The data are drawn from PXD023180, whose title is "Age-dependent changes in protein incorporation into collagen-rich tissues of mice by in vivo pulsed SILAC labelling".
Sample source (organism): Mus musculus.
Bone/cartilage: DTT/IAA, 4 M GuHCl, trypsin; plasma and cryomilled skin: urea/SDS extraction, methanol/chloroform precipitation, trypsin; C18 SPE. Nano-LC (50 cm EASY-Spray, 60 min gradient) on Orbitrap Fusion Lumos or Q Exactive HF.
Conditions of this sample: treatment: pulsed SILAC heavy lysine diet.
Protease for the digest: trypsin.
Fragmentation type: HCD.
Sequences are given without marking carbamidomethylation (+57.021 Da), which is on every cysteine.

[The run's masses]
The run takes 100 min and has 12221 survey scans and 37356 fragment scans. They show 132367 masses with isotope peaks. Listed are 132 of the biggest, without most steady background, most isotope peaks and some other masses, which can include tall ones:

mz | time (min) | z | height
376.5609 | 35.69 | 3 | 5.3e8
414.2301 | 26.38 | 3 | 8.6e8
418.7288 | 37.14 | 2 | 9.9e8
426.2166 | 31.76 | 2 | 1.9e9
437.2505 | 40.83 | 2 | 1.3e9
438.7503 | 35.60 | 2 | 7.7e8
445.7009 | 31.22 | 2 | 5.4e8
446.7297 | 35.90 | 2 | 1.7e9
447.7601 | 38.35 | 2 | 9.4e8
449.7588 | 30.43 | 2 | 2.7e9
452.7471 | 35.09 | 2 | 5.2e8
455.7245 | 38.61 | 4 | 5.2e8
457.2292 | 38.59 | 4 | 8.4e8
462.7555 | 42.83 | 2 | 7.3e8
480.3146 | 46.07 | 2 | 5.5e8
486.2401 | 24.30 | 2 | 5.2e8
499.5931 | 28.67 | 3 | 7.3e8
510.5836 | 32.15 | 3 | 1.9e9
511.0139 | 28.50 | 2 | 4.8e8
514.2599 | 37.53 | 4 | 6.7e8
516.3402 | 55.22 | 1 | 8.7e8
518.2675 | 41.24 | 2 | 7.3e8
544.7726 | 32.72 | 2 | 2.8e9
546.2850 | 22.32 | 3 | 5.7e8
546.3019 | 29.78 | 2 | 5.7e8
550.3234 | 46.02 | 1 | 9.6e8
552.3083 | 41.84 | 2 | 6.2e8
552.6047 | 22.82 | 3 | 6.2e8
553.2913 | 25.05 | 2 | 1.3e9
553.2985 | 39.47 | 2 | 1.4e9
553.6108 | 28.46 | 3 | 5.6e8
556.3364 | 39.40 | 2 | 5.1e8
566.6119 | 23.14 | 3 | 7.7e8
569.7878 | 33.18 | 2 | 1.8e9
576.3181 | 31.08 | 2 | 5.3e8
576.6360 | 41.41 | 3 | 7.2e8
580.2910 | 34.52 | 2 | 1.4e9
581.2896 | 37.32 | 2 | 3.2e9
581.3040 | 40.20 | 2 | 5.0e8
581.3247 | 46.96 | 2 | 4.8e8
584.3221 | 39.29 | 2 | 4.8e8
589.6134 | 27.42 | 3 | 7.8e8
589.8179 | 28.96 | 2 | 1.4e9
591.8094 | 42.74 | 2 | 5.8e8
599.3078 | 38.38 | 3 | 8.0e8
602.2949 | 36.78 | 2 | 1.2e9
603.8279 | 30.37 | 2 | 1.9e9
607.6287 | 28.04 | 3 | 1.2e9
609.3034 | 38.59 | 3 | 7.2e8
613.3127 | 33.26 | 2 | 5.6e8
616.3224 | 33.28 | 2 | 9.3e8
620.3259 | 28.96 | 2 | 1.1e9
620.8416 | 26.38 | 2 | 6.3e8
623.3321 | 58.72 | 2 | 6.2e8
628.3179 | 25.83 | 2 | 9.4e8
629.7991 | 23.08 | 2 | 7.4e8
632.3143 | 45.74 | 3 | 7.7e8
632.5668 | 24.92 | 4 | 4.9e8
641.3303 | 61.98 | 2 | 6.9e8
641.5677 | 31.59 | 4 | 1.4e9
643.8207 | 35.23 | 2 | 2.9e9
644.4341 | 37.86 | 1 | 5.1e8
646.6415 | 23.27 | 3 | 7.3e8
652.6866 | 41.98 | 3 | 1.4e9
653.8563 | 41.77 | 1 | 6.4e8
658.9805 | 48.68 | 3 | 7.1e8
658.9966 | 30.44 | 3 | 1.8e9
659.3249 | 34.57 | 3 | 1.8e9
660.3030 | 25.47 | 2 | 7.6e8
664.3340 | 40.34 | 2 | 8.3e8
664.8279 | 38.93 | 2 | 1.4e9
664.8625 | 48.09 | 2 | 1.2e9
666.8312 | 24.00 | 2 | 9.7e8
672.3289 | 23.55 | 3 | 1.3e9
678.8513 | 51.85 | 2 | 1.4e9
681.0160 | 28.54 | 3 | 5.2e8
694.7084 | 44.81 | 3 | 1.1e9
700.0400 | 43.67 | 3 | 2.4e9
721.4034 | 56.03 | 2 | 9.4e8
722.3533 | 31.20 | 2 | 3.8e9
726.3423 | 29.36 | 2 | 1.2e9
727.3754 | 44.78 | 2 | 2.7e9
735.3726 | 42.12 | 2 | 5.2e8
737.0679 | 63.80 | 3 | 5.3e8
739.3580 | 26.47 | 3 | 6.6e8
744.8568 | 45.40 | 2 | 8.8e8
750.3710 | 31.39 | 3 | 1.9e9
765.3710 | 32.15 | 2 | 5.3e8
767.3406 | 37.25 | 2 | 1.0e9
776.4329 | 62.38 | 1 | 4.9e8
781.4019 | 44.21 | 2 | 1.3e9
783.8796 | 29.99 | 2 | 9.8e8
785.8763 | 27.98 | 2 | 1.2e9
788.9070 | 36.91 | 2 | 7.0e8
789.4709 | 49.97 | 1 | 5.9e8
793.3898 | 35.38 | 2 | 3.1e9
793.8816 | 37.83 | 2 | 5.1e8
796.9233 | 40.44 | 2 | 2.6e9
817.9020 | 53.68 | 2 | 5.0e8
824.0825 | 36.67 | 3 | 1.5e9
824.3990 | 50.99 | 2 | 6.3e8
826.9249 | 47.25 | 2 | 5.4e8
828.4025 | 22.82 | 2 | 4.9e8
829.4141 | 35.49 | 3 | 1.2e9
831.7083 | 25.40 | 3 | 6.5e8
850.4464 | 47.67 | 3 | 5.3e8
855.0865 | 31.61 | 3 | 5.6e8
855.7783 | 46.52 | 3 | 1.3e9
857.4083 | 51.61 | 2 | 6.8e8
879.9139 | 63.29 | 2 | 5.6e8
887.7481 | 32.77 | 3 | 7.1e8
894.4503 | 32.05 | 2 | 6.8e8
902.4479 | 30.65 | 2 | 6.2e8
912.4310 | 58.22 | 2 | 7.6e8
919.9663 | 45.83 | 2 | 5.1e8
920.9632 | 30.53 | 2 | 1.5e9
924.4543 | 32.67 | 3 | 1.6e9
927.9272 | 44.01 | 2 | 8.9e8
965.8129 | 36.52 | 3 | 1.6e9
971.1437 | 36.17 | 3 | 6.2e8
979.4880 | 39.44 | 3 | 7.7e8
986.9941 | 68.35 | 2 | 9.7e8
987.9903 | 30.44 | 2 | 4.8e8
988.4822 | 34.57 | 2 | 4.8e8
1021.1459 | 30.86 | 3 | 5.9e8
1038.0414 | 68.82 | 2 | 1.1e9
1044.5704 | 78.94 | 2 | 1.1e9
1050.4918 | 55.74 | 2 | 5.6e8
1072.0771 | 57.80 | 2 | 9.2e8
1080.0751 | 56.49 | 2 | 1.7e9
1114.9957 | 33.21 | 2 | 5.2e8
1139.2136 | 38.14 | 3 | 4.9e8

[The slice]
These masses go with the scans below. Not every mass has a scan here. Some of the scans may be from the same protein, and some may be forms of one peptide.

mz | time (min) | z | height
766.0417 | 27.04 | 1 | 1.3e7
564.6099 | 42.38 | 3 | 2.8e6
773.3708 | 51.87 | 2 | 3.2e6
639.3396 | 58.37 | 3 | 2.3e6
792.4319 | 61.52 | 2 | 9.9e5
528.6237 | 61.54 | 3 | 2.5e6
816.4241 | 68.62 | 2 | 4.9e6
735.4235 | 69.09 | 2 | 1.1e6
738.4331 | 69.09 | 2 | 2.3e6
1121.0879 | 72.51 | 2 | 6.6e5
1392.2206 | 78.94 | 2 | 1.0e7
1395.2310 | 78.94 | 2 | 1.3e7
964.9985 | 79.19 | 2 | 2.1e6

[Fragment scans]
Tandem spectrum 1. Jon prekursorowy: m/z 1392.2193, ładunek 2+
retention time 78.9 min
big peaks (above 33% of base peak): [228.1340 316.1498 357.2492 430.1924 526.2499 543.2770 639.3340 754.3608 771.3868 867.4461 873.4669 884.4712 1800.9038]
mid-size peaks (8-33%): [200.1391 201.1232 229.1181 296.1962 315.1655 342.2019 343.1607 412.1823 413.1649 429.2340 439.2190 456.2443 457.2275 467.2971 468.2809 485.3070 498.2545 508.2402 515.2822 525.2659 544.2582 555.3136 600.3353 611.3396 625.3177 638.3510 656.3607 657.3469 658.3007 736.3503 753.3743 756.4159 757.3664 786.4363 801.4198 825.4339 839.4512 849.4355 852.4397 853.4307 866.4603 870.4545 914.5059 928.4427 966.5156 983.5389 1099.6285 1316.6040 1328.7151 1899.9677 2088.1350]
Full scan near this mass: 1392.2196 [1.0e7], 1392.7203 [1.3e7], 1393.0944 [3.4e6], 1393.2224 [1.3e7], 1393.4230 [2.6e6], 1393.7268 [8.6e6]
Peak annotations: a2 at 200.1391, internal LS at 201.1232, b2 at 228.1340, internal DL at 229.1181, b3 at 315.1655, internal LSD at 316.1498, internal DLI at 342.2019, internal VDQ at 343.1607, y3 at 357.2492, b4-H2O at 412.1823, b4-NH3 at 413.1649, internal LSDL at 429.2340, b4 at 430.1924, internal DLID at 457.2275, y4-H2O at 467.2971, y4-NH3 at 468.2809, y4 at 485.3070, a5 at 515.2822, b5-H2O at 525.2659, b5-NH3 at 526.2499, b5 at 543.2770, y5 at 600.3353, b6-H2O at 638.3510, b6-NH3 at 639.3340, b6 at 656.3607, b7-H2O at 753.3743, b7-NH3 at 754.3608, b7 at 771.3868, y7 at 786.4363, b8-H2O at 866.4603, b8-NH3 at 867.4461, y8 at 873.4669, b8 at 884.4712, b9-NH3 at 966.5156, b9 at 983.5389, y10 at 1099.6285, y16 at 1800.9038, y17 at 1899.9677
First choice: NLSDLIDLVPSLCEDLLSSVDQPLK
Chance of being right: 99%
Other possibilities: none close
Protein: F-actin-capping protein subunit beta (Capzb, P47757)

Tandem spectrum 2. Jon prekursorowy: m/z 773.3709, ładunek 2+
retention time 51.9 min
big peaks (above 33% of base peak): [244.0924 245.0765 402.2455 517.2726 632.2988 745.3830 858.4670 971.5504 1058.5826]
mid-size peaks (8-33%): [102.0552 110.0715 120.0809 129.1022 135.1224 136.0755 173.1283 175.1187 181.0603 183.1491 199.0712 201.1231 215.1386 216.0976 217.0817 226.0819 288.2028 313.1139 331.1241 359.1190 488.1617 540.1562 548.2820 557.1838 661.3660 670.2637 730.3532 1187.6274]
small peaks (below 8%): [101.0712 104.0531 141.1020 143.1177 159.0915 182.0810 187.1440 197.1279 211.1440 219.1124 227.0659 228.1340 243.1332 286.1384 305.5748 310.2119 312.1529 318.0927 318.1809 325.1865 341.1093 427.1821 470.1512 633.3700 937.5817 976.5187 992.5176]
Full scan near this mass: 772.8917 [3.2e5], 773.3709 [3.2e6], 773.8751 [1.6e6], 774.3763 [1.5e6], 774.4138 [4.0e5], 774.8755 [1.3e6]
Peak annotations: imm(E) at 102.0552, internal SL-CO at 173.1283, y1 at 175.1187, internal SL at 201.1231, internal EN-CO at 216.0976, a2 at 217.0817, internal EN-H2O at 226.0819, b2-H2O at 227.0659, internal NI at 228.1340, internal EN at 244.0924, b2 at 245.0765, y2 at 288.2028, a3 at 331.1241, b3-H2O at 341.1093, b3 at 359.1190, y3 at 402.2455, b4-H2O at 470.1512, b4 at 488.1617, y4 at 517.2726, b5-H2O at 557.1838, y5 at 632.2988, b6-H2O at 670.2637, y6 at 745.3830, y7 at 858.4670, y8 at 971.5504, y9 at 1058.5826, y10 at 1187.6274
First choice: DENESLLLDDNIR
Chance of being right: 99%
Other possibilities: none close
Protein: Ceruloplasmin (Cp, Q61147)

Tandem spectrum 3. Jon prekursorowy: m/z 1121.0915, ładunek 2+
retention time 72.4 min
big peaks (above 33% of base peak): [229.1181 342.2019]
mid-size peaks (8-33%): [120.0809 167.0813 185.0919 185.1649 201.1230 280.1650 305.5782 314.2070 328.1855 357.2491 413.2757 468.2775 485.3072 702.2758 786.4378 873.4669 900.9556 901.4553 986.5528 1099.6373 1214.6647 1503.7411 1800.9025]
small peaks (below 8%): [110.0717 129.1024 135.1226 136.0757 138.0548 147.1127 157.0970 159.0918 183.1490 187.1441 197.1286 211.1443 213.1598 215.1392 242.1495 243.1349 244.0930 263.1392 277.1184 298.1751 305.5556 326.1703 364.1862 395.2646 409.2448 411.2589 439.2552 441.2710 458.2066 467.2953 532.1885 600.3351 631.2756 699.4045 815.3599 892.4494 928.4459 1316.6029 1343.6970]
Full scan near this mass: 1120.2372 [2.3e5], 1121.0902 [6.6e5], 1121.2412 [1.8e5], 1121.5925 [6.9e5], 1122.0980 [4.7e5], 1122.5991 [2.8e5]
Against scan 1, this peptide measures about 542.26 Da lighter. Shared peaks include that scan's y3, y4, y5, y7, y8, y10 and y16.
Peak annotations: y1-H2O at 129.1024, y1 at 147.1127, internal PS-CO at 157.0970, internal PS-H2O at 167.0813, internal PL-CO at 183.1490, internal PS at 185.0919, internal LV-CO at 185.1649, internal VP at 197.1286, a2 at 201.1230, internal PL at 211.1443, internal LV at 213.1598, b2 at 229.1181, internal DQ at 244.0930, internal PSL-H2O at 280.1650, internal PSL at 298.1751, a3 at 314.2070, internal DLV at 328.1855, b3 at 342.2019, y3 at 357.2491, a4 at 413.2757, b4 at 441.2710, internal PSLC at 458.2066, y4-H2O at 467.2953, y4-NH3 at 468.2775, y4 at 485.3072, y5 at 600.3351, y6 at 699.4045, internal PSLCED at 702.2758, y7 at 786.4378, y8 at 873.4669, y16-NH3++ at 892.4494, y16++ at 900.9556, y16++ iso1 at 901.4553, y9 at 986.5528, y10 at 1099.6373, y11 at 1214.6647, y12 at 1343.6970, y13 at 1503.7411, y16 at 1800.9025
First choice: IDLVPSLCEDLLSSVDQPLK
Chance of being right: 99%
Other possibilities: none close
Protein: F-actin-capping protein subunit beta (Capzb, P47757)

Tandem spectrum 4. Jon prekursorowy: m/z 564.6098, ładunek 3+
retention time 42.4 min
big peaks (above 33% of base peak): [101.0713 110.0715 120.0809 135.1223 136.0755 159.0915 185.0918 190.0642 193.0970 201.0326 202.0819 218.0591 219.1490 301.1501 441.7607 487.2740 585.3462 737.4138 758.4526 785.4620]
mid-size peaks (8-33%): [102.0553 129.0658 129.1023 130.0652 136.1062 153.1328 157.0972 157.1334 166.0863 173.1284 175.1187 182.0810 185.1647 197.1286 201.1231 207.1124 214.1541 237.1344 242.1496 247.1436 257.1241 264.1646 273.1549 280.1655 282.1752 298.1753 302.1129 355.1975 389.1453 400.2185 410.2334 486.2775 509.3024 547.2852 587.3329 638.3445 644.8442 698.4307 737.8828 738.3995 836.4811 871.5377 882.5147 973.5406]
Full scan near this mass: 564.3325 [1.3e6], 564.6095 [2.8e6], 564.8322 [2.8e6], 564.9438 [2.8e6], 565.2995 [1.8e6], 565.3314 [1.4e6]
Peak annotations: imm(Q) at 101.0713, imm(E) at 102.0553, imm(H) at 110.0715, y1-H2O at 135.1223, y1-NH3 at 136.1062, y1 at 153.1328, imm(W) at 159.0915, a2 at 190.0642, b2 at 218.0591, y2-H2O at 264.1646, y2 at 282.1752, internal WDS at 389.1453, y3 at 410.2334, y8++ at 487.2740, y4 at 509.3024, y10++ at 587.3329, y5 at 638.3445, y11++ at 644.8442, y6 at 737.4138, y12++ at 737.8828, y7 at 836.4811, y8 at 973.5406
First choice: GCWDSIHVVEVQEK[+6.0201]
Chance of being right: 99%
Other possibilities: none close
Protein: F-actin-capping protein subunit beta (Capzb, P47757)

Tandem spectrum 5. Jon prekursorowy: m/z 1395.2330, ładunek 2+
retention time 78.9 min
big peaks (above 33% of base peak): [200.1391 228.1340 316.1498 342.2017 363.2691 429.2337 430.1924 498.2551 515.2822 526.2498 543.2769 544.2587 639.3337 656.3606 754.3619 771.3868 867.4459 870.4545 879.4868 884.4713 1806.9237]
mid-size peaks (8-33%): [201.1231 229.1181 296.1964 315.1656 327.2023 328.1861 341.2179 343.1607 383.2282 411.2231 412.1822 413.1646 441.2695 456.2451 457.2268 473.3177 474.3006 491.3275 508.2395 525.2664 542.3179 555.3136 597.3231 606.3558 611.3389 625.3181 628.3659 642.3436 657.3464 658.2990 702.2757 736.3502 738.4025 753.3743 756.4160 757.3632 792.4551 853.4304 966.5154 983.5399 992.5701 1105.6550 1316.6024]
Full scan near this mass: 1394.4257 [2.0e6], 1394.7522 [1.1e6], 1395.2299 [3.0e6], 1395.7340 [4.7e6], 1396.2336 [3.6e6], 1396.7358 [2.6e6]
Against scan 1, the neutral mass is about 6.03 Da heavier. The peaks in common include scan 1's b2, b3, b4, b5, b6, b7, b8 and b9. Moved by the same mass: scan 1's y3 to 363.2691, y4 to 491.3275, y5 to 606.3558, y7 to 792.4551, y8 to 879.4868.
Peak annotations: a2 at 200.1391, internal LS at 201.1231, b2 at 228.1340, internal DL at 229.1181, b3 at 315.1656, internal LSD at 316.1498, internal DLV at 328.1861, internal DLI at 342.2017, internal VDQ at 343.1607, y3 at 363.2691, b4-H2O at 412.1822, b4-NH3 at 413.1646, internal LSDL at 429.2337, b4 at 430.1924, internal IDLV at 441.2695, internal DLID at 457.2268, y4-H2O at 473.3177, y4-NH3 at 474.3006, y4 at 491.3275, a5 at 515.2822, b5-H2O at 525.2664, b5-NH3 at 526.2498, b5 at 543.2769, y5 at 606.3558, a6 at 628.3659, b6-NH3 at 639.3337, b6 at 656.3606, internal PSLCED at 702.2757, b7-H2O at 753.3743, b7-NH3 at 754.3619, b7 at 771.3868, y7 at 792.4551, b8-NH3 at 867.4459, y8 at 879.4868, b8 at 884.4713, b9-NH3 at 966.5154, b9 at 983.5399, y9 at 992.5701, y10 at 1105.6550, y16 at 1806.9237
First choice: NLSDLIDLVPSLCEDLLSSVDQPLK[+6.0201]
Chance of being right: 99%
Other possibilities: none close
Protein: F-actin-capping protein subunit beta (Capzb, P47757)

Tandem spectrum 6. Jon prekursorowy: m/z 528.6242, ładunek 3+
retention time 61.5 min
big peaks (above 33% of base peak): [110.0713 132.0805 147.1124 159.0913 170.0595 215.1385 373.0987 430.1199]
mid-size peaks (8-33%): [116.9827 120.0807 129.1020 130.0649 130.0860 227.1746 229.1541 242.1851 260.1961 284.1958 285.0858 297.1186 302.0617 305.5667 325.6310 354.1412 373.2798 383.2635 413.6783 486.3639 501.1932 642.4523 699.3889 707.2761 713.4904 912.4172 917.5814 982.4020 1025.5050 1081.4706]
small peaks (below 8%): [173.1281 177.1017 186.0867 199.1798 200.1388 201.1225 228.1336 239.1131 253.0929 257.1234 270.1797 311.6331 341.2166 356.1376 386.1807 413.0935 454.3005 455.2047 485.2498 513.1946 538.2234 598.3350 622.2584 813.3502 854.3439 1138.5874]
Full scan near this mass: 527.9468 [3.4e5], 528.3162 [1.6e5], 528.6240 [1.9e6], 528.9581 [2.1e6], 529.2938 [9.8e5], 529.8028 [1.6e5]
Peak annotations: imm(H) at 110.0713, imm(F) at 120.0807, y1-H2O at 129.1020, y1-NH3 at 130.0860, y1 at 147.1124, imm(W) at 159.0913, internal AGV at 228.1336, y2-H2O at 242.1851, y2 at 260.1961, internal GVI at 270.1797, internal AGVI at 341.2166, y3 at 373.2798, internal GVIL at 383.2635, y4 at 486.3639, y6 at 642.4523, y13++ at 699.3889, y7 at 713.4904, y9 at 917.5814
First choice: WDLDHGFAGVILIK
Chance of being right: 99%
Other possibilities: none close
Protein: F-actin-capping protein subunit beta (Capzb, P47757)

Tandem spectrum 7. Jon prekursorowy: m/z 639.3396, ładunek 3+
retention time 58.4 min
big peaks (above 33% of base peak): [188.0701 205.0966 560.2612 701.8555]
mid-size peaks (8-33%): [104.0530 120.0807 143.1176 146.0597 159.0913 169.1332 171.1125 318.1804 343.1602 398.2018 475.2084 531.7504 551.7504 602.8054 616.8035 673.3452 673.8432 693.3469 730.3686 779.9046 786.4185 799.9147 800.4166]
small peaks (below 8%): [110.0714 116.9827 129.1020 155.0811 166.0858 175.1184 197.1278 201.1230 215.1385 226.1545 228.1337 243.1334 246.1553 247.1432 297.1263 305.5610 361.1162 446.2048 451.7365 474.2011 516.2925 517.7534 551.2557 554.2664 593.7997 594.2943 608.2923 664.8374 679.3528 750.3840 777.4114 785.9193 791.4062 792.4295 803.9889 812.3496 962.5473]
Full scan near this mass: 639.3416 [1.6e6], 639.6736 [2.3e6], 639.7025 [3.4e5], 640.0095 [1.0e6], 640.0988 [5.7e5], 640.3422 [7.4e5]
Peak annotations: imm(H) at 110.0714, internal LG-CO at 143.1176, internal GP at 155.0811, imm(W) at 159.0913, internal PV-CO at 169.1332, internal LG at 171.1125, internal PV at 197.1278, y1 at 205.0966, y2 at 318.1804, b8++ at 475.2084, b9++ at 531.7504, b10-H2O++ at 551.2557, b10-NH3++ at 551.7504, b5 at 554.2664, b10++ at 560.2612, b11-NH3++ at 608.2923, b11++ at 616.8035, b12-NH3++ at 664.8374, b12++ at 673.3452, b12++ iso1 at 673.8432, b13-NH3++ at 693.3469, b13++ at 701.8555, b14++ at 750.3840, b15-NH3++ at 791.4062, b15++ at 799.9147, b15++ iso1 at 800.4166, b7 at 812.3496
First choice: QRGPDEEHLGILGPVIW
Chance of being right: 99%
Other possibilities: none close
Protein: Ceruloplasmin (Cp, Q61147)

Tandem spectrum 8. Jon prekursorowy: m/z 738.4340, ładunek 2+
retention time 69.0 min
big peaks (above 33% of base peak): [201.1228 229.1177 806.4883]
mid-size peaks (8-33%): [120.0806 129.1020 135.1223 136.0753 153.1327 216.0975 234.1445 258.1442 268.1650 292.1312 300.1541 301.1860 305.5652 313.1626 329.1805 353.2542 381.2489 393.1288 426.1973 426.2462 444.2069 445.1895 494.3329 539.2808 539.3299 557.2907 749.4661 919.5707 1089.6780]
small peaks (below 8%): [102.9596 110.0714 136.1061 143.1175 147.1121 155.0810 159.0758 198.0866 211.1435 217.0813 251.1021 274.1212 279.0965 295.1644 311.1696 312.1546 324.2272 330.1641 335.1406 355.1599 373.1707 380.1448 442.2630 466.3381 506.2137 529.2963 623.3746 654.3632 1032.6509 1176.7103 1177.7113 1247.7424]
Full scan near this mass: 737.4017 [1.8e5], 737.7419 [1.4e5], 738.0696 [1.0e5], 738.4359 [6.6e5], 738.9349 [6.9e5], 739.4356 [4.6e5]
Peak annotations: y1-H2O at 135.1223, y1-NH3 at 136.1061, y1 at 153.1327, internal GP at 155.0810, internal AS at 159.0758, internal ASG-H2O at 198.0866, a2 at 201.1228, internal PL at 211.1435, internal ASG at 216.0975, b2 at 229.1177, internal SGL at 258.1442, internal IGP at 268.1650, internal LC at 274.1212, b3 at 300.1541, y2 at 313.1626, internal PLI at 324.2272, internal IASG at 329.1805, internal LIGP at 381.2489, b5-H2O at 426.1973, y3 at 426.2462, b5 at 444.2069, a6 at 529.2963, b6-H2O at 539.2808, y4 at 539.3299, b6 at 557.2907, y6 at 749.4661, y7 at 806.4883, y8 at 919.5707, y9 at 1032.6509, y10 at 1089.6780, y11 at 1176.7103, y11 iso1 at 1177.7113, y12 at 1247.7424
First choice: DIASGLIGPLILCK[+6.0201]
Chance of being right: 99%
Other possibilities: none close
Protein: Ceruloplasmin (Cp, Q61147)

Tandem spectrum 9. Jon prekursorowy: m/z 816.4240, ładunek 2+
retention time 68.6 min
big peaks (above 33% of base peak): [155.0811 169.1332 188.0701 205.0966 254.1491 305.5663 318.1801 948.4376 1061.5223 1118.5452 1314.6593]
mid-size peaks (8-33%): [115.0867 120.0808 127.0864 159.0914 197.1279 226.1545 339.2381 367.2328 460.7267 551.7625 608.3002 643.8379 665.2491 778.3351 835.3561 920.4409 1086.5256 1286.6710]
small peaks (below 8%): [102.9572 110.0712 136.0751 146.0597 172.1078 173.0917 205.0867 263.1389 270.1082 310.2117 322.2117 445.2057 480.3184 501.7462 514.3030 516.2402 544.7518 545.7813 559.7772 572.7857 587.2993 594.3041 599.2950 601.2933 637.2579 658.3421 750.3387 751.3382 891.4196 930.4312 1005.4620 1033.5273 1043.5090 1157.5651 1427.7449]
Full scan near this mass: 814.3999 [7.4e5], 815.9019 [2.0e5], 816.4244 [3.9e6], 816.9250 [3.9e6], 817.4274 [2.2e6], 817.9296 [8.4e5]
Against scan 7, this peptide measures about 284.16 Da lighter. Shared peaks include that scan's y1 and y2. Shifted by that mass, divided by the ion's charge: that scan's b5 to 270.1082 (b3 here), b13++ to 559.7772 (b11++ here), b14++ to 608.3002 (b12++ here).
Peak annotations: imm(H) at 110.0712, a2 at 127.0864, b2 at 155.0811, imm(W) at 159.0914, internal PV-CO at 169.1332, internal PV at 197.1279, y1 at 205.0966, internal GPV at 254.1491, b3 at 270.1082, internal PVI at 310.2117, y2 at 318.1801, internal LGPV at 367.2328, y4 at 514.3030, b11++ at 559.7772, b12-H2O++ at 599.2950, b12++ at 608.3002, a6 at 637.2579, b6 at 665.2491, a7 at 750.3387, b7 at 778.3351, b8 at 835.3561, a9 at 920.4409, b9-H2O at 930.4312, b9 at 948.4376, a10 at 1033.5273, b10-H2O at 1043.5090, b10 at 1061.5223, b11 at 1118.5452, a13 at 1286.6710, b13 at 1314.6593, b14 at 1427.7449
First choice: GPDEEHLGILGPVIW
Chance of being right: 99%
Other possibilities: none close
Protein: Ceruloplasmin (Cp, Q61147)

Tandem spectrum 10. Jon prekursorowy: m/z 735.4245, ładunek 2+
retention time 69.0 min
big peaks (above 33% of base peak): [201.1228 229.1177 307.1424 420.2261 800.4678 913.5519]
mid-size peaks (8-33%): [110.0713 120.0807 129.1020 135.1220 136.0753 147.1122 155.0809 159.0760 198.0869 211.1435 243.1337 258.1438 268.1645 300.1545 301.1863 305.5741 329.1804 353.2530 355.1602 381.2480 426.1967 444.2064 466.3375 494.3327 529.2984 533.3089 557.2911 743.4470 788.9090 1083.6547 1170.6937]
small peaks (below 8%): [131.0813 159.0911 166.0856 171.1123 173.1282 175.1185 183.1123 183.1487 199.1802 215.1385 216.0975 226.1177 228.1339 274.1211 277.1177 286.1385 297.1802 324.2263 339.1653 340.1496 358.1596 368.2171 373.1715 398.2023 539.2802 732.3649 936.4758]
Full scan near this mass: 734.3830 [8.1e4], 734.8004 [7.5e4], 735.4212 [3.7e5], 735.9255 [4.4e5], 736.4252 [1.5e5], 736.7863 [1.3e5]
Against scan 8, the neutral mass is about 6.02 Da lighter. Shared peaks include that scan's b2, b3, b5 and b6. Moved by the same mass: that scan's y1 to 147.1122, y2 to 307.1424, y3 to 420.2261, y4 to 533.3089, y6 to 743.4470.
Peak annotations: y1-H2O at 129.1020, internal AS-CO at 131.0813, y1 at 147.1122, internal GP at 155.0809, internal AS at 159.0760, internal GL at 171.1123, internal PL-CO at 183.1487, internal ASG-H2O at 198.0869, a2 at 201.1228, internal PL at 211.1435, internal ASG at 216.0975, b2 at 229.1177, internal SGL at 258.1438, internal IGP at 268.1645, internal LC at 274.1211, b3 at 300.1545, y2 at 307.1424, internal PLI at 324.2263, internal IASG at 329.1804, internal LIGP at 381.2480, y3 at 420.2261, b5-H2O at 426.1967, b5 at 444.2064, a6 at 529.2984, y4 at 533.3089, b6-H2O at 539.2802, b6 at 557.2911, y6 at 743.4470, y7 at 800.4678, y8 at 913.5519, y10 at 1083.6547, y11 at 1170.6937
First choice: DIASGLIGPLILCK
Chance of being right: 99%
Other possibilities: none close
Protein: Ceruloplasmin (Cp, Q61147)

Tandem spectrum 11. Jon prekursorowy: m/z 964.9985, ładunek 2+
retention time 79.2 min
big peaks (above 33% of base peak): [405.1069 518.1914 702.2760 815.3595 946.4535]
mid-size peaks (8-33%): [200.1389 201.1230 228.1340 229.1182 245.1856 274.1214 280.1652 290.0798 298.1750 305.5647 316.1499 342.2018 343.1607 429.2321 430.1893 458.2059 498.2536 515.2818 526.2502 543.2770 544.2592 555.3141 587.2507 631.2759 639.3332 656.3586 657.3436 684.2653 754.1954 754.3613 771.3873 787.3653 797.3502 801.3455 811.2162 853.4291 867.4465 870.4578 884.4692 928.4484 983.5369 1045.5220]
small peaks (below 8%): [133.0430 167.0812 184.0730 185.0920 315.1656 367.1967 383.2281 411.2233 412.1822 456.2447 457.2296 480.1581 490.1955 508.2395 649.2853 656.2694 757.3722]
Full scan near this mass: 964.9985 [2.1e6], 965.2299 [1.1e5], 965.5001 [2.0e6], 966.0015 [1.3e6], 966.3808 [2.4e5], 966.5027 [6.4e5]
Relative to scan 1, this peptide measures about 854.44 Da lighter. Shared peaks include that scan's b2, b3, b4, b5, b6, b7, b8 and b9. Moved by the same mass: that scan's y10 to 245.1856 (y2 here), y16 to 946.4535 (y8 here), y17 to 1045.5220 (y9 here).
Peak annotations: imm(C(cam)) at 133.0430, a2 at 200.1389, b2 at 228.1340, y2 at 245.1856, internal PSL-H2O at 280.1652, internal PSL at 298.1750, b3 at 315.1656, internal LSD at 316.1499, y3-H2O at 342.2018, internal CED at 405.1069, b4-H2O at 412.1822, internal LSDL at 429.2321, b4 at 430.1893, internal DLID at 457.2296, internal PSLC at 458.2059, internal SLCE at 490.1955, a5 at 515.2818, internal LCED at 518.1914, b5-NH3 at 526.2502, b5 at 543.2770, internal PSLCE at 587.2507, y5-H2O at 631.2759, b6-NH3 at 639.3332, y5 at 649.2853, b6 at 656.3586, internal PSLCED at 702.2760, b7-NH3 at 754.3613, b7 at 771.3873, b8-NH3 at 867.4465, b8 at 884.4692, y8-H2O at 928.4484, y8 at 946.4535, b9 at 983.5369, y9 at 1045.5220
First choice: NLSDLIDLVPSLCEDLL
Chance of being right: 99%
Other possibilities: none close
Protein: F-actin-capping protein subunit beta (Capzb, P47757)

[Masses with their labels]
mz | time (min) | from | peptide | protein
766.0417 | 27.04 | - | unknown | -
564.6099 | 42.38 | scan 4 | GCWDSIHVVEVQEK[+6.0201] | Capzb
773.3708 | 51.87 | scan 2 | DENESLLLDDNIR | Cp
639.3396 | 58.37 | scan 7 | QRGPDEEHLGILGPVIW | Cp
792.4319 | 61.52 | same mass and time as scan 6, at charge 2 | WDLDHGFAGVILIK | Capzb
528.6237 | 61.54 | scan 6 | WDLDHGFAGVILIK | Capzb
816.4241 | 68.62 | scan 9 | GPDEEHLGILGPVIW | Cp
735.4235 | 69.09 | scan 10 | DIASGLIGPLILCK | Cp
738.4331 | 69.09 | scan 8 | DIASGLIGPLILCK[+6.0201] | Cp
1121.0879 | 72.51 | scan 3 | IDLVPSLCEDLLSSVDQPLK | Capzb
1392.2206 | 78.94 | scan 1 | NLSDLIDLVPSLCEDLLSSVDQPLK | Capzb
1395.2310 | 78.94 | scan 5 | NLSDLIDLVPSLCEDLLSSVDQPLK[+6.0201] | Capzb
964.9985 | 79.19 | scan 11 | NLSDLIDLVPSLCEDLL | Capzb

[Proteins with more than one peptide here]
- Scans 1, 3, 4, 5, 6 and 11: 5 peptides of F-actin-capping protein subunit beta (Capzb, P47757). These scans cover residues 24-48, 122-135 and 146-159 of its 277 residues.
- Scans 2, 7, 8, 9 and 10: 4 peptides of Ceruloplasmin (Cp, Q61147). These scans cover residues 187-200, 437-453 and 581-593 of its 1061 residues.